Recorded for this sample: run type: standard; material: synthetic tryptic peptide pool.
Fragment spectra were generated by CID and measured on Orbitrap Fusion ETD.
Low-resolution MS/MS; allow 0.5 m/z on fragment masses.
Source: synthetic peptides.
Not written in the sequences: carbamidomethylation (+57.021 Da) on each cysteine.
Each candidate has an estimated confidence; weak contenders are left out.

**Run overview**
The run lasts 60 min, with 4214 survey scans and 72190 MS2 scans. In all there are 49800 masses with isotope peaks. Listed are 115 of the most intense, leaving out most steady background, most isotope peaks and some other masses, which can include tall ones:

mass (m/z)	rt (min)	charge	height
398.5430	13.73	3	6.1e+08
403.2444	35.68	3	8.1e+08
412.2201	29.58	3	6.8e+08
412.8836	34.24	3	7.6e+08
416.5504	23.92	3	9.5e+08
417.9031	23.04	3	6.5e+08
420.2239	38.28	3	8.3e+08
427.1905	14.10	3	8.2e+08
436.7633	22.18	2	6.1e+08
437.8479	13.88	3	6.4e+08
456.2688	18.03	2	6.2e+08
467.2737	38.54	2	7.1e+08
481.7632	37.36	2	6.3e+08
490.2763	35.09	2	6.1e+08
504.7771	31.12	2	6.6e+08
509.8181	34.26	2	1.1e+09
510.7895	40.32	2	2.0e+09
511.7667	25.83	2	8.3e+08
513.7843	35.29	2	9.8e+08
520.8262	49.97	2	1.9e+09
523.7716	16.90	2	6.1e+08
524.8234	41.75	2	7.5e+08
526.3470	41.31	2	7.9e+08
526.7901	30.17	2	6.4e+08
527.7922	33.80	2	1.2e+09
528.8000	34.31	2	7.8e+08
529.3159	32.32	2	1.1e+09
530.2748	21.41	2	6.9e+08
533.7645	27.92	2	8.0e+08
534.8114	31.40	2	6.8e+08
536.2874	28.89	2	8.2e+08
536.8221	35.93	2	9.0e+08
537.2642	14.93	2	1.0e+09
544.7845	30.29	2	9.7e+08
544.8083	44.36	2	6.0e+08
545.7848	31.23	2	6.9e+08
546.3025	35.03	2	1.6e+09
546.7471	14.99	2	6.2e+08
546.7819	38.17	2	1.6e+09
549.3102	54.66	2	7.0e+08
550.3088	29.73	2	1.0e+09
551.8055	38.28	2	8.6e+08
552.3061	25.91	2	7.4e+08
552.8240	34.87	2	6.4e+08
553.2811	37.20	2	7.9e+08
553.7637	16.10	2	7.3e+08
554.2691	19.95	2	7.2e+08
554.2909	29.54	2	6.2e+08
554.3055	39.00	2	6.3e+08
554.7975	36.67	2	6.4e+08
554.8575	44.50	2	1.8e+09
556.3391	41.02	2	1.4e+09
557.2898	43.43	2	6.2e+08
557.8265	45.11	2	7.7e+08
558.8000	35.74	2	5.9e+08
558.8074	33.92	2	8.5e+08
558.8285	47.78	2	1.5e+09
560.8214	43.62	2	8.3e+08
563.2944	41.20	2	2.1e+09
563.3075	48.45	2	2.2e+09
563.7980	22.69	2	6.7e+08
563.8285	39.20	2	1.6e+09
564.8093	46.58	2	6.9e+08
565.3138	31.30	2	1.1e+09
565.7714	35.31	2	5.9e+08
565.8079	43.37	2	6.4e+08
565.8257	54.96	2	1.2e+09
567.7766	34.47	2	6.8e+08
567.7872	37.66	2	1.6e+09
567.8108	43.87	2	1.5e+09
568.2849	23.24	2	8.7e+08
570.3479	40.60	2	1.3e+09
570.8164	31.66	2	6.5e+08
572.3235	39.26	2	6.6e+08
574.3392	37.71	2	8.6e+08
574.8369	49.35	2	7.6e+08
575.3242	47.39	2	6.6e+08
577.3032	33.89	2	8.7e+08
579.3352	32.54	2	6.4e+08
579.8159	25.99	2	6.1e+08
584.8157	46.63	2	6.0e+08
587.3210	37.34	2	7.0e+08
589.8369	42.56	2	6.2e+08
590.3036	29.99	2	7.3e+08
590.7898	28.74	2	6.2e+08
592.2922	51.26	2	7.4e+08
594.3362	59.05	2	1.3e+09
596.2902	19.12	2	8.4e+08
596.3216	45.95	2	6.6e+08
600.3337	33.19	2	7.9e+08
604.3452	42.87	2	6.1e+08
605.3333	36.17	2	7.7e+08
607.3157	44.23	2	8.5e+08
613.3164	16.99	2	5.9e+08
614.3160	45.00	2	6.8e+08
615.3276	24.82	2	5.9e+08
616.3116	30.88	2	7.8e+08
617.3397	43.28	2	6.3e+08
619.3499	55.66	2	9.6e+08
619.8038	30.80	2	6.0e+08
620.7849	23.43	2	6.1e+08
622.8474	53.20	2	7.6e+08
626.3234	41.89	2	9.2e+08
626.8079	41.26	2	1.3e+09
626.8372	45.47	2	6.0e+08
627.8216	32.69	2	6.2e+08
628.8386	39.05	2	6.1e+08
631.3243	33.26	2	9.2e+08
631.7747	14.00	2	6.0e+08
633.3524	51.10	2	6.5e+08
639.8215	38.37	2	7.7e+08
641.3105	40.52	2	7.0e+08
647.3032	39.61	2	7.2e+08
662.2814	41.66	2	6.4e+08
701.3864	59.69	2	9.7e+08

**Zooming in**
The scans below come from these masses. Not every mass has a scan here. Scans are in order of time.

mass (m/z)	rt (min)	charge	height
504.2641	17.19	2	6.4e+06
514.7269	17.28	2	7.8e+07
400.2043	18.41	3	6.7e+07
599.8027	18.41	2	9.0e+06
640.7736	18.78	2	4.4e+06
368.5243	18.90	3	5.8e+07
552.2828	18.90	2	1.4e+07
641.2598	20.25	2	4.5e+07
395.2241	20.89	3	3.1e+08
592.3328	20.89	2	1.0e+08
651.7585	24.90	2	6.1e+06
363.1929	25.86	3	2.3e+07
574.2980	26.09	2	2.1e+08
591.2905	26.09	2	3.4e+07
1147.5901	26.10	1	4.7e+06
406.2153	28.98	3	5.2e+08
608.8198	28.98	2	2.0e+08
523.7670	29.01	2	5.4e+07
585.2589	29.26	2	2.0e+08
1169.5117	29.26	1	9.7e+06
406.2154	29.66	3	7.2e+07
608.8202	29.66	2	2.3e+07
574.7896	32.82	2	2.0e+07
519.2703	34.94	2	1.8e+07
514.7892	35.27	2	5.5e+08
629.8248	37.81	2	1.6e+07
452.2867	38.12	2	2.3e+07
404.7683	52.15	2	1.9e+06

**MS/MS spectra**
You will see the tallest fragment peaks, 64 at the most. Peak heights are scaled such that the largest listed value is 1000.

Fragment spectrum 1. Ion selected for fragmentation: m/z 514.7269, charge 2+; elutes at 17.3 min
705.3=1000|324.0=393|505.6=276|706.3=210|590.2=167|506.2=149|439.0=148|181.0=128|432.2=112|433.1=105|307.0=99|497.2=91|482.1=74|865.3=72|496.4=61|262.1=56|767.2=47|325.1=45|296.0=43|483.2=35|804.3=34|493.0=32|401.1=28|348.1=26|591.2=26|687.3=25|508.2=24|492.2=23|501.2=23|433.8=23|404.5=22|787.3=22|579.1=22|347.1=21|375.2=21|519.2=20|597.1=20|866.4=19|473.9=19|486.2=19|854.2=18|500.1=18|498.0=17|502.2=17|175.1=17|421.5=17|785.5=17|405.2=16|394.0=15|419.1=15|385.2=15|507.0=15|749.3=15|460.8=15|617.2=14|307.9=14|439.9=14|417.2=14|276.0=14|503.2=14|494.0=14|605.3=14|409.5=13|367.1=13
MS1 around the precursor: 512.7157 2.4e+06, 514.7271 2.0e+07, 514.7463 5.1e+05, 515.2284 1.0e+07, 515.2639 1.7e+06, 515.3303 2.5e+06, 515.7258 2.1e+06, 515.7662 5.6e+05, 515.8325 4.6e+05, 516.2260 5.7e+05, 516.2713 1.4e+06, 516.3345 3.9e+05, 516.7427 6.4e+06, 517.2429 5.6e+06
Marked peaks: {"262.1": "y2", "375.2": "y3", "432.2": "y4", "590.2": "y6", "705.3": "y7", "865.3": "y8", "324.0": "b2", "439.0": "b3", "767.2": "b7", "501.2": "y5-H2O", "687.3": "y7-H2O", "307.0": "b2-NH3", "492.2": "b4-H2O", "579.1": "b5-H2O", "296.0": "a2", "482.1": "a4", "505.6": "precursor-H2O++", "439.9": "b3 isotope", "591.2": "y6 isotope", "706.3": "y7 isotope", "866.4": "y8 isotope"}
Top hit: YCDASGLSR [very strong]

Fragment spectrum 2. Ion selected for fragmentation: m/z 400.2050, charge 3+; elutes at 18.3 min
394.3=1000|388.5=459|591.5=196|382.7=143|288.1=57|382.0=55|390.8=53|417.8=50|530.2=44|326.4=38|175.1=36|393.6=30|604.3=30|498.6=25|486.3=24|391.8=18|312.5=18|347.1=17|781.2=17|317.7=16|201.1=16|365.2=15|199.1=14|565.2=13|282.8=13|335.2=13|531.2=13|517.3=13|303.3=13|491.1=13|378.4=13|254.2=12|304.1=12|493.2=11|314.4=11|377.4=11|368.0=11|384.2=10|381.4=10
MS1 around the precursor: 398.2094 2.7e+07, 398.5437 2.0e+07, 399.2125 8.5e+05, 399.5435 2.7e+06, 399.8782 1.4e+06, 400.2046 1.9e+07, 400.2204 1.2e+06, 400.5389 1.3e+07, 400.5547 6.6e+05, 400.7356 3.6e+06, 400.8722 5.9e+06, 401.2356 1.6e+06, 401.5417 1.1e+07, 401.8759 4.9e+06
Marked peaks: {"175.1": "y1", "288.1": "y2", "530.2": "y4", "417.8": "y7++", "486.3": "y8++", "390.8": "b7-H2O++", "394.3": "precursor-H2O+++", "531.2": "y4 isotope"}
Top hit: QVHCGSEILR [very strong]

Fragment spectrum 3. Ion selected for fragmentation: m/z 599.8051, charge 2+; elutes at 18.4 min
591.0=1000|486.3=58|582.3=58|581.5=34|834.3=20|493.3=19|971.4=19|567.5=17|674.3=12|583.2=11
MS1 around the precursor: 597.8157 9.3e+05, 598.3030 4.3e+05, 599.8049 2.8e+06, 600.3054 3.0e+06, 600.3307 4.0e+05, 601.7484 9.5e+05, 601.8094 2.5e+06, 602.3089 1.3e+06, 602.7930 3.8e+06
Marked peaks: {"486.3": "y8++", "582.3": "b5", "591.0": "precursor-H2O++", "583.2": "b5 isotope"}
Top hit: QVHCGSEILR [strong]

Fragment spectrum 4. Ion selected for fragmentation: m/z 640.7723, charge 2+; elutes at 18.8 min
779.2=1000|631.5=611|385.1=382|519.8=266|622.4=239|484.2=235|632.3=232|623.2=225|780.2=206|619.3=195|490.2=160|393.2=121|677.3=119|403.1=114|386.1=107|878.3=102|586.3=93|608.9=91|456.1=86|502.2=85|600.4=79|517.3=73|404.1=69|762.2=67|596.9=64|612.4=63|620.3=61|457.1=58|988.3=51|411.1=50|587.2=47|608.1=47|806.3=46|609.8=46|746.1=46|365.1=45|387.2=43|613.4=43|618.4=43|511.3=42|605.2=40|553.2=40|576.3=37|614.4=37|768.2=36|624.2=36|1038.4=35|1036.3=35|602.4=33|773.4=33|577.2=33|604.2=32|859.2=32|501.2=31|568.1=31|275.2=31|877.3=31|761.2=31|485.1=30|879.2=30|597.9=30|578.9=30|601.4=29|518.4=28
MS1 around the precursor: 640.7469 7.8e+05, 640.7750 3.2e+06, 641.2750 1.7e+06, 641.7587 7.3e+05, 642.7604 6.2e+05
Marked peaks: {"490.2": "y4", "619.3": "y5", "779.2": "y6", "1038.4": "y8", "519.8": "y8++", "502.2": "b4", "761.2": "y6-H2O", "484.2": "b4-H2O", "385.1": "b3-H2O or y3-H2O", "403.1": "b3 or y3", "878.3": "y7 or b7", "631.5": "precursor-H2O++", "485.1": "b4-H2O isotope", "620.3": "y5 isotope", "780.2": "y6 isotope"}
Top hit: ELCVCESNNR [very strong]

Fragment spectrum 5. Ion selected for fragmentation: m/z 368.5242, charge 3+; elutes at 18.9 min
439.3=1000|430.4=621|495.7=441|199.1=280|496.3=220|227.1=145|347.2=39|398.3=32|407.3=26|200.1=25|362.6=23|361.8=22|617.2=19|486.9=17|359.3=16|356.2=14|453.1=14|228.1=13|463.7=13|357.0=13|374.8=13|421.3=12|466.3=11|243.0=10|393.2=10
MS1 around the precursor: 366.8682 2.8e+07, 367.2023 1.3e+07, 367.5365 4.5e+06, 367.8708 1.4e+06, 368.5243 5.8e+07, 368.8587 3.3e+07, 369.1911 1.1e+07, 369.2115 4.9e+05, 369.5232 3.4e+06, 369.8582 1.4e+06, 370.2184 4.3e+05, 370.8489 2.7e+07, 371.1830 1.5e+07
Marked peaks: {"617.2": "y5", "439.3": "y7++", "495.7": "y8++", "227.1": "b2", "347.2": "b6-H2O++", "199.1": "a2", "362.6": "precursor-H2O+++"}
Top hit: IIEMSHM(ox)VK [strong]; or IIEM(ox)SHMVK [very weak]
Same sequence; the site is what is uncertain.

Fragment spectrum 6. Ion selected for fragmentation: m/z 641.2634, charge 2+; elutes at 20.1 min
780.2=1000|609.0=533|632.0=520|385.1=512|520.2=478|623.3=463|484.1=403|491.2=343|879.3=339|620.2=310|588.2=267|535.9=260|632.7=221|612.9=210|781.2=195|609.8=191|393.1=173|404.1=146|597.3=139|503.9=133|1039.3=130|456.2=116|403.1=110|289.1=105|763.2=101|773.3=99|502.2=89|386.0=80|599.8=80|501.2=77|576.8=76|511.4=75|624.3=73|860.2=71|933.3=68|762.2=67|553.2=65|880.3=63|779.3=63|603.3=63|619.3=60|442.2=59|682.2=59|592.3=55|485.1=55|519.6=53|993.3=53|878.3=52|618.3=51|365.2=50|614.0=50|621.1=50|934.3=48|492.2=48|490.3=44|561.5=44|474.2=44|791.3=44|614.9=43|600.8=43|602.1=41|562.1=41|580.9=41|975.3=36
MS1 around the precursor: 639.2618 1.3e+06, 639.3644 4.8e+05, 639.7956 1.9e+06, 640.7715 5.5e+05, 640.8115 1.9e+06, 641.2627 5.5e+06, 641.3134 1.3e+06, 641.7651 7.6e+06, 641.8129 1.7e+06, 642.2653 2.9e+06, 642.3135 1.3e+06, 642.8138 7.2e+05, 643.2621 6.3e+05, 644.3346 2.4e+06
Marked peaks: {"289.1": "y2", "404.1": "y3", "491.2": "y4", "620.2": "y5", "780.2": "y6", "879.3": "y7", "1039.3": "y8", "520.2": "y8++", "403.1": "b3", "502.2": "b4", "791.3": "b6", "878.3": "b7", "993.3": "b8", "602.1": "y5-H2O", "762.2": "y6-H2O", "763.2": "y6-NH3", "385.1": "b3-H2O", "484.1": "b4-H2O", "773.3": "b6-H2O", "860.2": "b7-H2O", "975.3": "b8-H2O", "632.0": "precursor-H2O++", "386.0": "b3-H2O isotope", "485.1": "b4-H2O isotope", "492.2": "y4 isotope", "621.1": "y5 isotope", "781.2": "y6 isotope", "880.3": "y7 isotope"}
Top hit: ELCVCESN(deam)NR [strong]; or ELCVCESNN(deam)R [very weak]
Same sequence; the site is what is uncertain.

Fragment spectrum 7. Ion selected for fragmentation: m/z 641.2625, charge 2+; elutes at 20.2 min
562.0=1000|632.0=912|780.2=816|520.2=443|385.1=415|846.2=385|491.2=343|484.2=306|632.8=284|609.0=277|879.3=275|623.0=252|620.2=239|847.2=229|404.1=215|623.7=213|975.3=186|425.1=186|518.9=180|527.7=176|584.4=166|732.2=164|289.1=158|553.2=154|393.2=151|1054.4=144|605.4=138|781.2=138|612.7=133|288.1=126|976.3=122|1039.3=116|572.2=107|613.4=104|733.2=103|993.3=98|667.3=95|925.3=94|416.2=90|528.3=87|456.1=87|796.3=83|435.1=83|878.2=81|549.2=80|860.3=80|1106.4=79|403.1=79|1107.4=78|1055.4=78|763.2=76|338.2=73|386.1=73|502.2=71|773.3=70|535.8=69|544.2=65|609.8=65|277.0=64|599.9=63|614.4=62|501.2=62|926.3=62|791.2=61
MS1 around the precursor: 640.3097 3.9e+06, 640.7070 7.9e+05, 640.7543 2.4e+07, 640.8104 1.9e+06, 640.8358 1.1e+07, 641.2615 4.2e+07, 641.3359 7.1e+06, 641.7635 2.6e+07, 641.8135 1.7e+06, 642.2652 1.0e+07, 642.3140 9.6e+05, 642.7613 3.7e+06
The same precursor as scan 6 and at about the same time. Recurring here: that scan's y2, y3, y4, y5, y6, y7, y8 and y8++.
Marked peaks: {"289.1": "y2", "404.1": "y3", "491.2": "y4", "620.2": "y5", "780.2": "y6", "879.3": "y7", "1039.3": "y8", "520.2": "y8++", "403.1": "b3", "502.2": "b4", "791.2": "b6", "878.2": "b7", "993.3": "b8", "1107.4": "b9", "385.1": "b3-H2O", "484.2": "b4-H2O", "773.3": "b6-H2O", "860.3": "b7-H2O", "975.3": "b8-H2O", "632.0": "precursor-H2O++", "781.2": "y6 isotope"}
Top hit: ELCVCESN(deam)NR [very strong]

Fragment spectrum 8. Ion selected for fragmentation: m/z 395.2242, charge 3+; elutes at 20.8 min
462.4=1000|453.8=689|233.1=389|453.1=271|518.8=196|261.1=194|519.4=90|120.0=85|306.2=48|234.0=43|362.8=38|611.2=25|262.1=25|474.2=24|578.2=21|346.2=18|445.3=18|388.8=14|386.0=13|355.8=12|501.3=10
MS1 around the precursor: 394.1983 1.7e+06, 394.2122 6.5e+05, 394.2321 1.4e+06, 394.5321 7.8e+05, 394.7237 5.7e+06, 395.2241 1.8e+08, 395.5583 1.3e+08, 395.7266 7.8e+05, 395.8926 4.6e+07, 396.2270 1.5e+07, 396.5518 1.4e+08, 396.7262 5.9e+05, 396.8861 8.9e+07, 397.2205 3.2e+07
Marked peaks: {"346.2": "y3", "474.2": "y4", "611.2": "y5", "306.2": "y5++", "362.8": "y6++", "462.4": "y8++", "518.8": "y9++", "261.1": "b2", "519.4": "b9++", "233.1": "a2", "120.0": "immonium F"}
Top hit: FLQAIHQAQK [very strong]

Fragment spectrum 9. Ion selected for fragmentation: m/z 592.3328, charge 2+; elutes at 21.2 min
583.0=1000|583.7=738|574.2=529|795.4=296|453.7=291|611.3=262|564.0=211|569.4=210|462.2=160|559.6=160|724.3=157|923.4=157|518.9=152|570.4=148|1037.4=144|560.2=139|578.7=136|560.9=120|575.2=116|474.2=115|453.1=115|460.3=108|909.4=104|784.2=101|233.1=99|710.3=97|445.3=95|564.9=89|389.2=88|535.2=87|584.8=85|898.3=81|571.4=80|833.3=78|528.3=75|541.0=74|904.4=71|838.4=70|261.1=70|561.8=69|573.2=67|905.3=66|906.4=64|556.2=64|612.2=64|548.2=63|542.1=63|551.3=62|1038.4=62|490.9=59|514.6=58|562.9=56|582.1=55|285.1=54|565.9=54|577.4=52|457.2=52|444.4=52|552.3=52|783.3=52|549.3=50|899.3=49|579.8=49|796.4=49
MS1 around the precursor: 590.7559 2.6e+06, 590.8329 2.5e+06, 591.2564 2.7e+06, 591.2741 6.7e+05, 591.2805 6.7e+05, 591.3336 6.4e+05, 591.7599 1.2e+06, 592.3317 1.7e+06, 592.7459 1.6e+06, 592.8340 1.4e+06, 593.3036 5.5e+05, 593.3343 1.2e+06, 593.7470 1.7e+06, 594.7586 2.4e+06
The same neutral mass as scan 8, in a different charge state and at about the same time. Shared peaks include scan 8's b2, y4, y5, y8++ and y9++.
Marked peaks: {"474.2": "y4", "611.3": "y5", "724.3": "y6", "795.4": "y7", "923.4": "y8", "462.2": "y8++", "518.9": "y9++", "261.1": "b2", "389.2": "b3", "460.3": "b4", "573.2": "b5", "710.3": "b6", "838.4": "b7", "909.4": "b8", "1037.4": "b9", "457.2": "y4-NH3", "556.2": "b5-NH3", "233.1": "a2", "583.0": "precursor-H2O++", "612.2": "y5 isotope", "796.4": "y7 isotope", "1038.4": "b9 isotope"}
Top hit: FLQAIHQAQK [very strong]

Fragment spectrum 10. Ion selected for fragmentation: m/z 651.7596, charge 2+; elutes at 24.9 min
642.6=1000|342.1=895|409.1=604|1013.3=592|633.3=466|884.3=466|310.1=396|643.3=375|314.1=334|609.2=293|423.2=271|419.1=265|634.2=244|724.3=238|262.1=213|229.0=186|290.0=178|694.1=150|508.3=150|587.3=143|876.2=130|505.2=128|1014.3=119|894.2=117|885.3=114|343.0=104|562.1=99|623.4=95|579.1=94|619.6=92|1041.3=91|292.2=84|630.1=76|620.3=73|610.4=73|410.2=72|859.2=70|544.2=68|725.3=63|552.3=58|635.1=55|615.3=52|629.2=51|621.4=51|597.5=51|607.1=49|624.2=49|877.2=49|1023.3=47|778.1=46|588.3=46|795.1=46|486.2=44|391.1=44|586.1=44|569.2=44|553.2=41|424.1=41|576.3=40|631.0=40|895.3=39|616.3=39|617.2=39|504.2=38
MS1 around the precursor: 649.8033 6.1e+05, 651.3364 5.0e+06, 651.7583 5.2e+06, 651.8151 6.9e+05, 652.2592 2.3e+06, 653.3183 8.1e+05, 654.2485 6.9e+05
Marked peaks: {"262.1": "y2", "409.1": "y3", "508.3": "y4", "609.2": "y5", "724.3": "y6", "884.3": "y7", "1013.3": "y8", "290.0": "b2", "419.1": "b3", "579.1": "b4", "694.1": "b5", "795.1": "b6", "894.2": "b7", "1041.3": "b8", "876.2": "b7-H2O", "1023.3": "b8-H2O", "642.6": "precursor-H2O++", "410.2": "y3 isotope", "610.4": "y5 isotope", "725.3": "y6 isotope", "877.2": "b7-H2O isotope", "885.3": "y7 isotope", "895.3": "b7 isotope", "1014.3": "y8 isotope"}
Top hit: CEECDTVFSR [very strong]

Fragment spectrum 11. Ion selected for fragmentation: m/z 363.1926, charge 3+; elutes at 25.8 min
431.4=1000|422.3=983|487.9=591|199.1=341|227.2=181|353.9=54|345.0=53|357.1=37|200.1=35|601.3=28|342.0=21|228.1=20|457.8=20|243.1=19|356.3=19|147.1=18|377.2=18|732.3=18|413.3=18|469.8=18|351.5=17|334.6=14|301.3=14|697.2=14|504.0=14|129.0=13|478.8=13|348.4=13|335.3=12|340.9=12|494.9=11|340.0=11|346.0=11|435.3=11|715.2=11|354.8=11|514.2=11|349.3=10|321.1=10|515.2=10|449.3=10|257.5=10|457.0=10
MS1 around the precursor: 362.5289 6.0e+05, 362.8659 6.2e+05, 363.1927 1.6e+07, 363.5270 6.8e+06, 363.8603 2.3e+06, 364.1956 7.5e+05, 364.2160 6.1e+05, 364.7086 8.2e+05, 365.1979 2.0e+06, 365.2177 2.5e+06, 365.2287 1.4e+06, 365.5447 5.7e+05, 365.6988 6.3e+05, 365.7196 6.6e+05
Against scan 5, this peptide measures about 15.99 Da lighter. The peaks in common include that scan's b2. Shifted by that mass, divided by the ion's charge: scan 5's y5 to 601.3, y7++ to 431.4, y8++ to 487.9.
Marked peaks: {"601.3": "y5", "431.4": "y7++", "487.9": "y8++", "227.2": "b2", "199.1": "a2", "357.1": "precursor-H2O+++"}
Top hit: IIEMSHMVK [very strong]

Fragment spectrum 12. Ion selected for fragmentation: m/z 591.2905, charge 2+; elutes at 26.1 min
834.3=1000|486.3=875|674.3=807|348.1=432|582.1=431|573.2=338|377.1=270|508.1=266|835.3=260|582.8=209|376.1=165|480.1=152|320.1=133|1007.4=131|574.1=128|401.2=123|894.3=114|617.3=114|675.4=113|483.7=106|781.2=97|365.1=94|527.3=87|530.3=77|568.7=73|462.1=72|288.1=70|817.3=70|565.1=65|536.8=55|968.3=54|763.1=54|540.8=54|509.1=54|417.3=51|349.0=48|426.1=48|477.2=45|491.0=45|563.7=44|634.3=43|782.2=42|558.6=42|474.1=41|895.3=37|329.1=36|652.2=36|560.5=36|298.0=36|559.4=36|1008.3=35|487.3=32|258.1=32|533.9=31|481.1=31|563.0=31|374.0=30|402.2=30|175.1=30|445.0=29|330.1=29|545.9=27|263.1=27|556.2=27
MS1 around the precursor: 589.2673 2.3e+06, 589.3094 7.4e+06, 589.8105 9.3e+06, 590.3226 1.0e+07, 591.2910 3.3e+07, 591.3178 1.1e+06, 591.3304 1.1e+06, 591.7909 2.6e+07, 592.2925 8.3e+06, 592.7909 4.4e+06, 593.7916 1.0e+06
Compared with scan 2, this peptide measures about 17.03 Da lighter. Shared peaks include that scan's y1, y2, y4 and y8++.
Marked peaks: {"175.1": "y1", "288.1": "y2", "401.2": "y3", "530.3": "y4", "617.3": "y5", "674.3": "y6", "834.3": "y7", "486.3": "y8++", "348.1": "b3", "508.1": "b4", "565.1": "b5", "652.2": "b6", "781.2": "b7", "894.3": "b8", "1007.4": "b9", "817.3": "y7-NH3", "491.0": "b4-NH3", "763.1": "b7-H2O", "320.1": "a3", "480.1": "a4", "582.1": "precursor-H2O++", "402.2": "y3 isotope", "509.1": "b4 isotope", "675.4": "y6 isotope", "782.2": "b7 isotope", "835.3": "y7 isotope", "895.3": "b8 isotope", "1008.3": "b9 isotope"}
Top hit: (pyro)-QVHCGSEILR [very strong]

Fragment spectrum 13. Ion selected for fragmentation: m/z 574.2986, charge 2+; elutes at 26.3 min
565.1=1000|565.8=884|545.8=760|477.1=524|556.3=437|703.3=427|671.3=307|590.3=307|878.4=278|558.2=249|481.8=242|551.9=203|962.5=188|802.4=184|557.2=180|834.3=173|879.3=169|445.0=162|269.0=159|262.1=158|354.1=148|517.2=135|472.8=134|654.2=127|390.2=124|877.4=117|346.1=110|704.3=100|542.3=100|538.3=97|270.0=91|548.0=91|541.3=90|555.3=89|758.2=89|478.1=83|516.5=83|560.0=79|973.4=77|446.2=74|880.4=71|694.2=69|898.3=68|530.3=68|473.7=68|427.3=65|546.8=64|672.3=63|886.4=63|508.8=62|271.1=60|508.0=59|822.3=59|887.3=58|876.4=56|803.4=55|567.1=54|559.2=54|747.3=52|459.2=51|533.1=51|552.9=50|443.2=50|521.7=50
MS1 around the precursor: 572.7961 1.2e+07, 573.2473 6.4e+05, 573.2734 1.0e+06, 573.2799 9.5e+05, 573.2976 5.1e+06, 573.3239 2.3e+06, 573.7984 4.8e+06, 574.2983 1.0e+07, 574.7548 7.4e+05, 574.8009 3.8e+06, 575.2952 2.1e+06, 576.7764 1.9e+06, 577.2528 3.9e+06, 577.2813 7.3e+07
Marked peaks: {"262.1": "y2", "390.2": "y3", "477.1": "y4", "590.3": "y5", "703.3": "y6", "802.4": "y7", "962.5": "y8", "481.8": "y8++", "517.2": "y9++", "346.1": "b3", "445.0": "b4", "558.2": "b5", "671.3": "b6", "758.2": "b7", "886.4": "b8", "973.4": "b9", "459.2": "y4-H2O", "654.2": "b6-NH3", "530.3": "a5", "565.1": "precursor-H2O++", "478.1": "y4 isotope", "559.2": "b5 isotope", "672.3": "b6 isotope", "704.3": "y6 isotope", "803.4": "y7 isotope"}
Top hit: NACVLLSQSR [very strong]

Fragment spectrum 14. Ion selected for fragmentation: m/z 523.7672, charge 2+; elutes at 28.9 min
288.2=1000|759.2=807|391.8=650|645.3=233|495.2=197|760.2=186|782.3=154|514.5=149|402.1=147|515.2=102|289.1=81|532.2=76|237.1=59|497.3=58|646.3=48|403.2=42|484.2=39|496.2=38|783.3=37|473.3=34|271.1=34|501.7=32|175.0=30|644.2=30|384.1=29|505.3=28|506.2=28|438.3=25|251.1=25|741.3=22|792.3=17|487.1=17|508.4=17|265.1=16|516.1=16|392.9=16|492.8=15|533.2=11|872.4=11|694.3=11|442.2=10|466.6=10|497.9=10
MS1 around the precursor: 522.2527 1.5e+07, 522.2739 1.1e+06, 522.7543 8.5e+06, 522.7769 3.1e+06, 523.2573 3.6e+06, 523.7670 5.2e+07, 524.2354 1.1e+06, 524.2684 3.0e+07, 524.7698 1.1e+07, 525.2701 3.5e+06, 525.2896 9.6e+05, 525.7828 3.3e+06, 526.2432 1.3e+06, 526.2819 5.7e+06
Marked peaks: {"175.0": "y1", "288.2": "y2", "403.2": "y3", "532.2": "y4", "645.3": "y5", "782.3": "y6", "391.8": "y6++", "473.3": "y7++", "265.1": "b2", "402.1": "b3", "644.2": "b5", "759.2": "b6", "872.4": "b7", "271.1": "y2-NH3", "384.1": "b3-H2O", "497.3": "b4-H2O", "741.3": "b6-H2O", "237.1": "a2", "514.5": "precursor-H2O++", "533.2": "y4 isotope", "646.3": "y5 isotope", "760.2": "b6 isotope", "783.3": "y6 isotope"}
Top hit: TYHLEDLR [very strong]

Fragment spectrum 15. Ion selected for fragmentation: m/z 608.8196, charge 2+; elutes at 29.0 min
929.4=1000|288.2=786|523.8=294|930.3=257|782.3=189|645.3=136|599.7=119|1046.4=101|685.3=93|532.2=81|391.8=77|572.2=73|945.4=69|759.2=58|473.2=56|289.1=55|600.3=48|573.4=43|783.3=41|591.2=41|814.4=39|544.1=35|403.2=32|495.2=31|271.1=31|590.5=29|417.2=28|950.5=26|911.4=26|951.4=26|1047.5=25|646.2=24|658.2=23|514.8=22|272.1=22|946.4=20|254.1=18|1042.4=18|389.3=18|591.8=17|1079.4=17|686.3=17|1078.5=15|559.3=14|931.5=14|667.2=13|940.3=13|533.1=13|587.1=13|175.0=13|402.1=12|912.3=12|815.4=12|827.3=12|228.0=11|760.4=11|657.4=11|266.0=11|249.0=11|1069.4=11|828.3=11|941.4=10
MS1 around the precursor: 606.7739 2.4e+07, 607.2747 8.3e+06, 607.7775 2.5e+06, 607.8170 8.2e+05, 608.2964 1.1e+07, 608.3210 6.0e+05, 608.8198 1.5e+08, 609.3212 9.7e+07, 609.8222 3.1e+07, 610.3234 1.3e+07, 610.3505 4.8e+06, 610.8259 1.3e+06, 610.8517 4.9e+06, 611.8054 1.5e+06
Against scan 14, this peptide measures about 170.10 Da heavier. The two peak together, so the shorter may have broken off the longer in the ion source. Shared peaks include scan 14's y1, y2, y3, y4, y5, y6, y6++ and y7++. Shifted by that mass: that scan's b3 to 572.2 (b5 here), b5 to 814.4 (b7 here), b6 to 929.4 (b8 here), b7 to 1042.4 (b9 here).
Marked peaks: {"175.0": "y1", "288.2": "y2", "403.2": "y3", "532.2": "y4", "645.3": "y5", "782.3": "y6", "391.8": "y6++", "945.4": "y7", "473.2": "y7++", "1046.4": "y8", "523.8": "y8++", "272.1": "b3", "572.2": "b5", "685.3": "b6", "814.4": "b7", "929.4": "b8", "1042.4": "b9", "271.1": "y2-NH3", "417.2": "b4-H2O", "911.4": "b8-H2O", "544.1": "a5", "599.7": "precursor-H2O++", "533.1": "y4 isotope", "646.2": "y5 isotope", "686.3": "b6 isotope", "783.3": "y6 isotope", "815.4": "b7 isotope", "912.3": "b8-H2O isotope", "930.3": "b8 isotope", "946.4": "y7 isotope", "1047.5": "y8 isotope"}
Top hit: AVTYHLEDLR [very strong]

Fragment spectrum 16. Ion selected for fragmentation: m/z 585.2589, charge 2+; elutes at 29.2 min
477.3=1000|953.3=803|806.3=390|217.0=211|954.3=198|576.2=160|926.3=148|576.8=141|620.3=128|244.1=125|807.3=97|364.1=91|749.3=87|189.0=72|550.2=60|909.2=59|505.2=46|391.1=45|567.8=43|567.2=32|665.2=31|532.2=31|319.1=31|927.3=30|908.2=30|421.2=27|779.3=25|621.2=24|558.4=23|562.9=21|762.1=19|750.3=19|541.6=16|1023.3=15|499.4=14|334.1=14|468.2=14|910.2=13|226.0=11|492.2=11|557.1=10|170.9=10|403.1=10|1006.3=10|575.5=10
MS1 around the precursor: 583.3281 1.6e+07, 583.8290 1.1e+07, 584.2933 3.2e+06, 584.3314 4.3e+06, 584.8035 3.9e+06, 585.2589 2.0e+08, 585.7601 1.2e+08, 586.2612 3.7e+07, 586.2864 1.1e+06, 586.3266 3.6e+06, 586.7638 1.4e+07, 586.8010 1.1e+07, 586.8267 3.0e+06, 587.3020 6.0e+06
Marked peaks: {"244.1": "y2", "391.1": "y3", "505.2": "y4", "620.3": "y5", "749.3": "y6", "806.3": "y7", "953.3": "y8", "477.3": "y8++", "217.0": "b2", "364.1": "b3", "421.2": "b4", "550.2": "b5", "665.2": "b6", "779.3": "b7", "926.3": "b8", "1023.3": "b9", "403.1": "b4-H2O", "532.2": "b5-H2O", "908.2": "b8-H2O", "909.2": "b8-NH3", "189.0": "a2", "576.2": "precursor-H2O++", "621.2": "y5 isotope", "750.3": "y6 isotope", "807.3": "y7 isotope", "910.2": "b8-NH3 isotope", "927.3": "b8 isotope", "954.3": "y8 isotope"}
Top hit: SEFGEDNFPK [very strong]

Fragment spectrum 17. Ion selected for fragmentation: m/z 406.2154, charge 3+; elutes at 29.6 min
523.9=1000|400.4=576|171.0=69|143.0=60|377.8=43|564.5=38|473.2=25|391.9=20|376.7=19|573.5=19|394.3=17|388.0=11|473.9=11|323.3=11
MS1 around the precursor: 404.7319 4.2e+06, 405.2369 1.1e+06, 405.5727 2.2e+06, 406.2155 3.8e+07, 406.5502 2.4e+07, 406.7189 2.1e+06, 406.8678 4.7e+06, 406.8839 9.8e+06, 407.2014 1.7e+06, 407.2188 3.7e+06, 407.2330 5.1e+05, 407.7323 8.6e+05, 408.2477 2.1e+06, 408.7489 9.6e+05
The same neutral mass as scan 15, at another charge. Recurring here: scan 15's y6++, y7++ and y8++.
Marked peaks: {"391.9": "y6++", "473.2": "y7++", "523.9": "y8++", "171.0": "b2", "564.5": "y9-H2O++", "143.0": "a2", "400.4": "precursor-H2O+++"}
Top hit: AVTYHLEDLR [very strong]

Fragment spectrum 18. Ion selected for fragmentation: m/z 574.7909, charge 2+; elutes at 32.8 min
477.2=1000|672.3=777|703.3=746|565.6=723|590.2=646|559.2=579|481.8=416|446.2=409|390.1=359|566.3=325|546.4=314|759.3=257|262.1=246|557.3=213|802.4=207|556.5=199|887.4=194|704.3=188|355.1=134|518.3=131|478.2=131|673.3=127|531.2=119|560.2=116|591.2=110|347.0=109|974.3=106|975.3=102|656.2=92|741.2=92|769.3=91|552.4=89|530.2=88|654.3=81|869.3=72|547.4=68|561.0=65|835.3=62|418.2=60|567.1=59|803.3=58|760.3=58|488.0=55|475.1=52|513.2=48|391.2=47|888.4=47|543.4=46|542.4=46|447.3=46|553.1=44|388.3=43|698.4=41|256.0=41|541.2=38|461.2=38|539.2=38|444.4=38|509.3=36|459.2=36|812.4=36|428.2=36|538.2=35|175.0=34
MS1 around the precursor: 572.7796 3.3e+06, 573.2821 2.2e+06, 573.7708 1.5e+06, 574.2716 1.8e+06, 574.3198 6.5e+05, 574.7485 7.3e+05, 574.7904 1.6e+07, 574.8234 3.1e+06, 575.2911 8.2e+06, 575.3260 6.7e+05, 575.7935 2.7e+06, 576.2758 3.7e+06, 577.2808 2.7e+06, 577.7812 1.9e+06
Against scan 13, this peptide measures about 0.98 Da heavier. Shared peaks include that scan's y2, y3, y4, y5, y6, y7 and y8++.
Marked peaks: {"175.0": "y1", "262.1": "y2", "390.1": "y3", "477.2": "y4", "590.2": "y5", "703.3": "y6", "802.4": "y7", "481.8": "y8++", "347.0": "b3", "446.2": "b4", "559.2": "b5", "672.3": "b6", "759.3": "b7", "887.4": "b8", "974.3": "b9", "459.2": "y4-H2O", "428.2": "b4-H2O", "541.2": "b5-H2O", "654.3": "b6-H2O", "741.2": "b7-H2O", "869.3": "b8-H2O", "418.2": "a4", "565.6": "precursor-H2O++", "391.2": "y3 isotope", "447.3": "b4 isotope", "478.2": "y4 isotope", "560.2": "b5 isotope", "591.2": "y5 isotope", "673.3": "b6 isotope", "704.3": "y6 isotope", "760.3": "b7 isotope", "803.3": "y7 isotope", "888.4": "b8 isotope"}
Top hit: N(deam)ACVLLSQSR [very strong]

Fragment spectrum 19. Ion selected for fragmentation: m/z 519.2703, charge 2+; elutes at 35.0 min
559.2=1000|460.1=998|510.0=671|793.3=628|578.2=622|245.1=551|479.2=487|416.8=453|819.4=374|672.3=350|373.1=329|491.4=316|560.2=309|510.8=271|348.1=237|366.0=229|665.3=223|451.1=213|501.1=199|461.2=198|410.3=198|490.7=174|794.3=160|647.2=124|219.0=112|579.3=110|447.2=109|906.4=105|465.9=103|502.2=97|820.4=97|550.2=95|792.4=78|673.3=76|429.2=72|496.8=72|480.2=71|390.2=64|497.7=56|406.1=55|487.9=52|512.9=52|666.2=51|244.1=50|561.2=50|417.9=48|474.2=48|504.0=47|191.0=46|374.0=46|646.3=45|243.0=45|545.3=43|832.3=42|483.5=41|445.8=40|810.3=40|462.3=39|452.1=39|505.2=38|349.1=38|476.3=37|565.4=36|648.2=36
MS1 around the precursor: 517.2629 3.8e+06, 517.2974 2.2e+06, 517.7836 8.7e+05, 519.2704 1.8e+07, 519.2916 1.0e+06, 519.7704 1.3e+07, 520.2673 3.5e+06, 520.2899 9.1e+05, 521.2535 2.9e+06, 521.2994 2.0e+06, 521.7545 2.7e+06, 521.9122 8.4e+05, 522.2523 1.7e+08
Marked peaks: {"245.1": "y2", "373.1": "y3", "460.1": "y4", "559.2": "y5", "672.3": "y6", "819.4": "y7", "410.3": "y7++", "906.4": "y8", "219.0": "b2", "366.0": "b3", "479.2": "b4", "578.2": "b5", "665.3": "b6", "793.3": "b7", "348.1": "b3-H2O", "647.2": "b6-H2O", "191.0": "a2", "451.1": "a4", "550.2": "a5", "510.0": "precursor-H2O++", "374.0": "y3 isotope", "480.2": "b4 isotope", "560.2": "y5 isotope", "579.3": "b5 isotope", "648.2": "b6-H2O isotope", "666.2": "b6 isotope", "673.3": "y6 isotope", "794.3": "b7 isotope", "820.4": "y7 isotope"}
Top hit: MSFLVSKPE [very strong]

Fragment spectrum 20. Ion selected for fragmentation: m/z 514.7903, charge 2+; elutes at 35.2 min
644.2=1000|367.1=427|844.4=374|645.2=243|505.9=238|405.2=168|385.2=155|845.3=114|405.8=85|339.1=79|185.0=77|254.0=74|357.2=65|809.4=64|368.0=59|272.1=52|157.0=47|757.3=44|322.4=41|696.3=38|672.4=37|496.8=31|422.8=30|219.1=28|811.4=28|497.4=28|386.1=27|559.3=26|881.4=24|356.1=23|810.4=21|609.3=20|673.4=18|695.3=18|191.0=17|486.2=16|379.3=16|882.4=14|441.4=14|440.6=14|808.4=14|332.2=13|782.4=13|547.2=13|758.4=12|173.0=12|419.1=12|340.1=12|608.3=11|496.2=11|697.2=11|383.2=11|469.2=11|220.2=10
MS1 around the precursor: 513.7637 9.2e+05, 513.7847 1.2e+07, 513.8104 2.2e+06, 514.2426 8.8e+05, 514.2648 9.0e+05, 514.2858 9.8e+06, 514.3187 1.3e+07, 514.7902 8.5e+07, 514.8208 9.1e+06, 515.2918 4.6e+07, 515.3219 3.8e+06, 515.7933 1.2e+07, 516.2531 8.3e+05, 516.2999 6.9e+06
Marked peaks: {"644.2": "y6", "757.3": "y7", "844.4": "y8", "422.8": "y8++", "185.0": "b2", "272.1": "b3", "385.2": "b4", "254.0": "b3-H2O", "367.1": "b4-H2O", "357.2": "a4", "505.9": "precursor-H2O++", "368.0": "b4-H2O isotope", "386.1": "b4 isotope", "645.2": "y6 isotope", "758.4": "y7 isotope", "845.3": "y8 isotope"}
Top hit: AISIPDSLGR [moderate]

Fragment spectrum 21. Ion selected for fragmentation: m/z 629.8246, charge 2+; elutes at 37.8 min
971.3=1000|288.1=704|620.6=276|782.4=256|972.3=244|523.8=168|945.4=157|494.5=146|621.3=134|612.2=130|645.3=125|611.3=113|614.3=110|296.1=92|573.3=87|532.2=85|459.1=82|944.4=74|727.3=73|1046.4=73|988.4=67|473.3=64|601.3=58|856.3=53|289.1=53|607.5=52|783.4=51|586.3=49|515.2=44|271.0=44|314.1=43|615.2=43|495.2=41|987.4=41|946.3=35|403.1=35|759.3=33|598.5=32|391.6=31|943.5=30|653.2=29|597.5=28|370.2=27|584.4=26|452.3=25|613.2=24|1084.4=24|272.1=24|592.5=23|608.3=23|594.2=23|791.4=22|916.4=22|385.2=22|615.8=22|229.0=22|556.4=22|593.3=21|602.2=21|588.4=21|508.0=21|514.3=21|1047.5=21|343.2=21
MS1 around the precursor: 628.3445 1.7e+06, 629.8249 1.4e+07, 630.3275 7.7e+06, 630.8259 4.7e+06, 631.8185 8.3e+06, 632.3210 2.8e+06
Against scan 15, this peptide measures about 42.01 Da heavier. Recurring here: scan 15's y3, y4, y5, y6, y6++, y7, y8 and y8++. Shifted by that mass: scan 15's b3 to 314.1, b5 to 614.3, b6 to 727.3, b7 to 856.3, b8 to 971.3.
Marked peaks: {"288.1": "y2", "403.1": "y3", "532.2": "y4", "645.3": "y5", "782.4": "y6", "391.6": "y6++", "945.4": "y7", "1046.4": "y8", "523.8": "y8++", "573.3": "y9++", "314.1": "b3", "614.3": "b5", "727.3": "b6", "856.3": "b7", "971.3": "b8", "1084.4": "b9", "385.2": "y3-H2O", "296.1": "b3-H2O", "459.1": "b4-H2O", "620.6": "precursor-H2O++", "615.2": "b5 isotope", "783.4": "y6 isotope", "946.3": "y7 isotope", "972.3": "b8 isotope", "1047.5": "y8 isotope"}
Top hit: (ac)-AVTYHLEDLR [strong]

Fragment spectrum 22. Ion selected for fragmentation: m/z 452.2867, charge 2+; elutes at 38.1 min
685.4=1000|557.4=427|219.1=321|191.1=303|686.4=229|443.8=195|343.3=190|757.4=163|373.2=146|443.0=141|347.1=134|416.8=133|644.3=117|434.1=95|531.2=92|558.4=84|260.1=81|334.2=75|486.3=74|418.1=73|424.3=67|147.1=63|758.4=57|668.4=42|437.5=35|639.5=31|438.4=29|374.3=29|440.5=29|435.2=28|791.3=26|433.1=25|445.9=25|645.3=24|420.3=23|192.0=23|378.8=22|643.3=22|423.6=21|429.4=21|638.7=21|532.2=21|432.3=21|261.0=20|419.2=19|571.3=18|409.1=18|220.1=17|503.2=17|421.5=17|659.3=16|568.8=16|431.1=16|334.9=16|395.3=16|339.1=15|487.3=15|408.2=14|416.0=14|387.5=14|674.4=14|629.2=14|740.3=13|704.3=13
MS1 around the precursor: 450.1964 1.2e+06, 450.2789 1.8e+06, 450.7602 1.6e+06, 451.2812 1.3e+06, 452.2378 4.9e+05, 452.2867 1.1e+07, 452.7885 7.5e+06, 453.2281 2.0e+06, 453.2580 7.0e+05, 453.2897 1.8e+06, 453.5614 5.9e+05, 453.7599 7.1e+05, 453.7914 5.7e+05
Marked peaks: {"147.1": "y1", "260.1": "y2", "373.2": "y3", "486.3": "y4", "557.4": "y5", "685.4": "y6", "343.3": "y6++", "219.1": "b2", "347.1": "b3", "418.1": "b4", "531.2": "b5", "644.3": "b6", "757.4": "b7", "668.4": "y6-NH3", "191.1": "a2", "443.0": "precursor-H2O++", "374.3": "y3 isotope", "419.2": "b4 isotope", "487.3": "y4 isotope", "532.2": "b5 isotope", "558.4": "y5 isotope", "645.3": "b6 isotope", "686.4": "y6 isotope", "758.4": "b7 isotope"}
Top hit: MSKALLLK [weak]; or MKSALLLK [very weak]
Two adjacent residues could be the other way round.

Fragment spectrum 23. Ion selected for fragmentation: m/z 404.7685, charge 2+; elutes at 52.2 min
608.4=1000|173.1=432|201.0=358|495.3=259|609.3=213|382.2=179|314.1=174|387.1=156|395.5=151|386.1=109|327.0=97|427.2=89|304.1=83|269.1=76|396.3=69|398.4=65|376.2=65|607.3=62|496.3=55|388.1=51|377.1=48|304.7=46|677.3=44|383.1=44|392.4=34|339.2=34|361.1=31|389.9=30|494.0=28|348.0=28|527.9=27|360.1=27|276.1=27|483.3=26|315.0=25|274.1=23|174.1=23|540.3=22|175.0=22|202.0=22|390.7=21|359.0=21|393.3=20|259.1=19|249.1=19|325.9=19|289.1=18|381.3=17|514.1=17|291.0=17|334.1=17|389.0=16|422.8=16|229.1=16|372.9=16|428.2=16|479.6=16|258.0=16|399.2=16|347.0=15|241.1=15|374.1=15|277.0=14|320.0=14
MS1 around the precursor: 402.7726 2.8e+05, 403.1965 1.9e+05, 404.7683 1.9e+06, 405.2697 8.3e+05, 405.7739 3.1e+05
Marked peaks: {"269.1": "y2", "382.2": "y3", "495.3": "y4", "608.4": "y5", "201.0": "b2", "314.1": "b3", "427.2": "b4", "540.3": "b5", "677.3": "b6", "173.1": "a2", "395.5": "precursor-H2O++", "383.1": "y3 isotope", "428.2": "b4 isotope", "496.3": "y4 isotope", "609.3": "y5 isotope"}
Top hit: SLLLLHL [weak]; or SLLIIHL [weak]
Mass alone cannot separate the I and L versions.

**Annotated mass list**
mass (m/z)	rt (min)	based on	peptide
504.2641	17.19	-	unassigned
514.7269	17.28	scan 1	YCDASGLSR
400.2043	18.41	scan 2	QVHCGSEILR
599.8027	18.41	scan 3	QVHCGSEILR
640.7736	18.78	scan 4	ELCVCESNNR
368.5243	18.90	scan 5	IIEMSHM(ox)VK (site uncertain)
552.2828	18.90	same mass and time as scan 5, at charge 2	IIEMSHM(ox)VK (site uncertain)
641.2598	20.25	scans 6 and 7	ELCVCESN(deam)NR
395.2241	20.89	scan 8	FLQAIHQAQK
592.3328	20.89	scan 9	FLQAIHQAQK
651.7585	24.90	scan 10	CEECDTVFSR
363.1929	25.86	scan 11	IIEMSHMVK
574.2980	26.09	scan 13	NACVLLSQSR
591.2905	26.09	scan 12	(pyro)-QVHCGSEILR
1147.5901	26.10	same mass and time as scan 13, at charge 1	NACVLLSQSR
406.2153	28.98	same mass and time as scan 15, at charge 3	AVTYHLEDLR
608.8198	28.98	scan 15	AVTYHLEDLR
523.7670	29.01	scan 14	TYHLEDLR
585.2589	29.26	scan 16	SEFGEDNFPK
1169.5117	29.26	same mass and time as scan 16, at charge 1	SEFGEDNFPK
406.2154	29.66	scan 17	AVTYHLEDLR
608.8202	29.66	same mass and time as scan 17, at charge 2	AVTYHLEDLR
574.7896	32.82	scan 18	N(deam)ACVLLSQSR
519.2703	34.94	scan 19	MSFLVSKPE
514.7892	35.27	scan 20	AISIPDSLGR (uncertain)
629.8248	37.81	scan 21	(ac)-AVTYHLEDLR
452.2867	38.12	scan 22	MSKALLLK (uncertain)
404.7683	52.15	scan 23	SLLLLHL (I or L uncertain)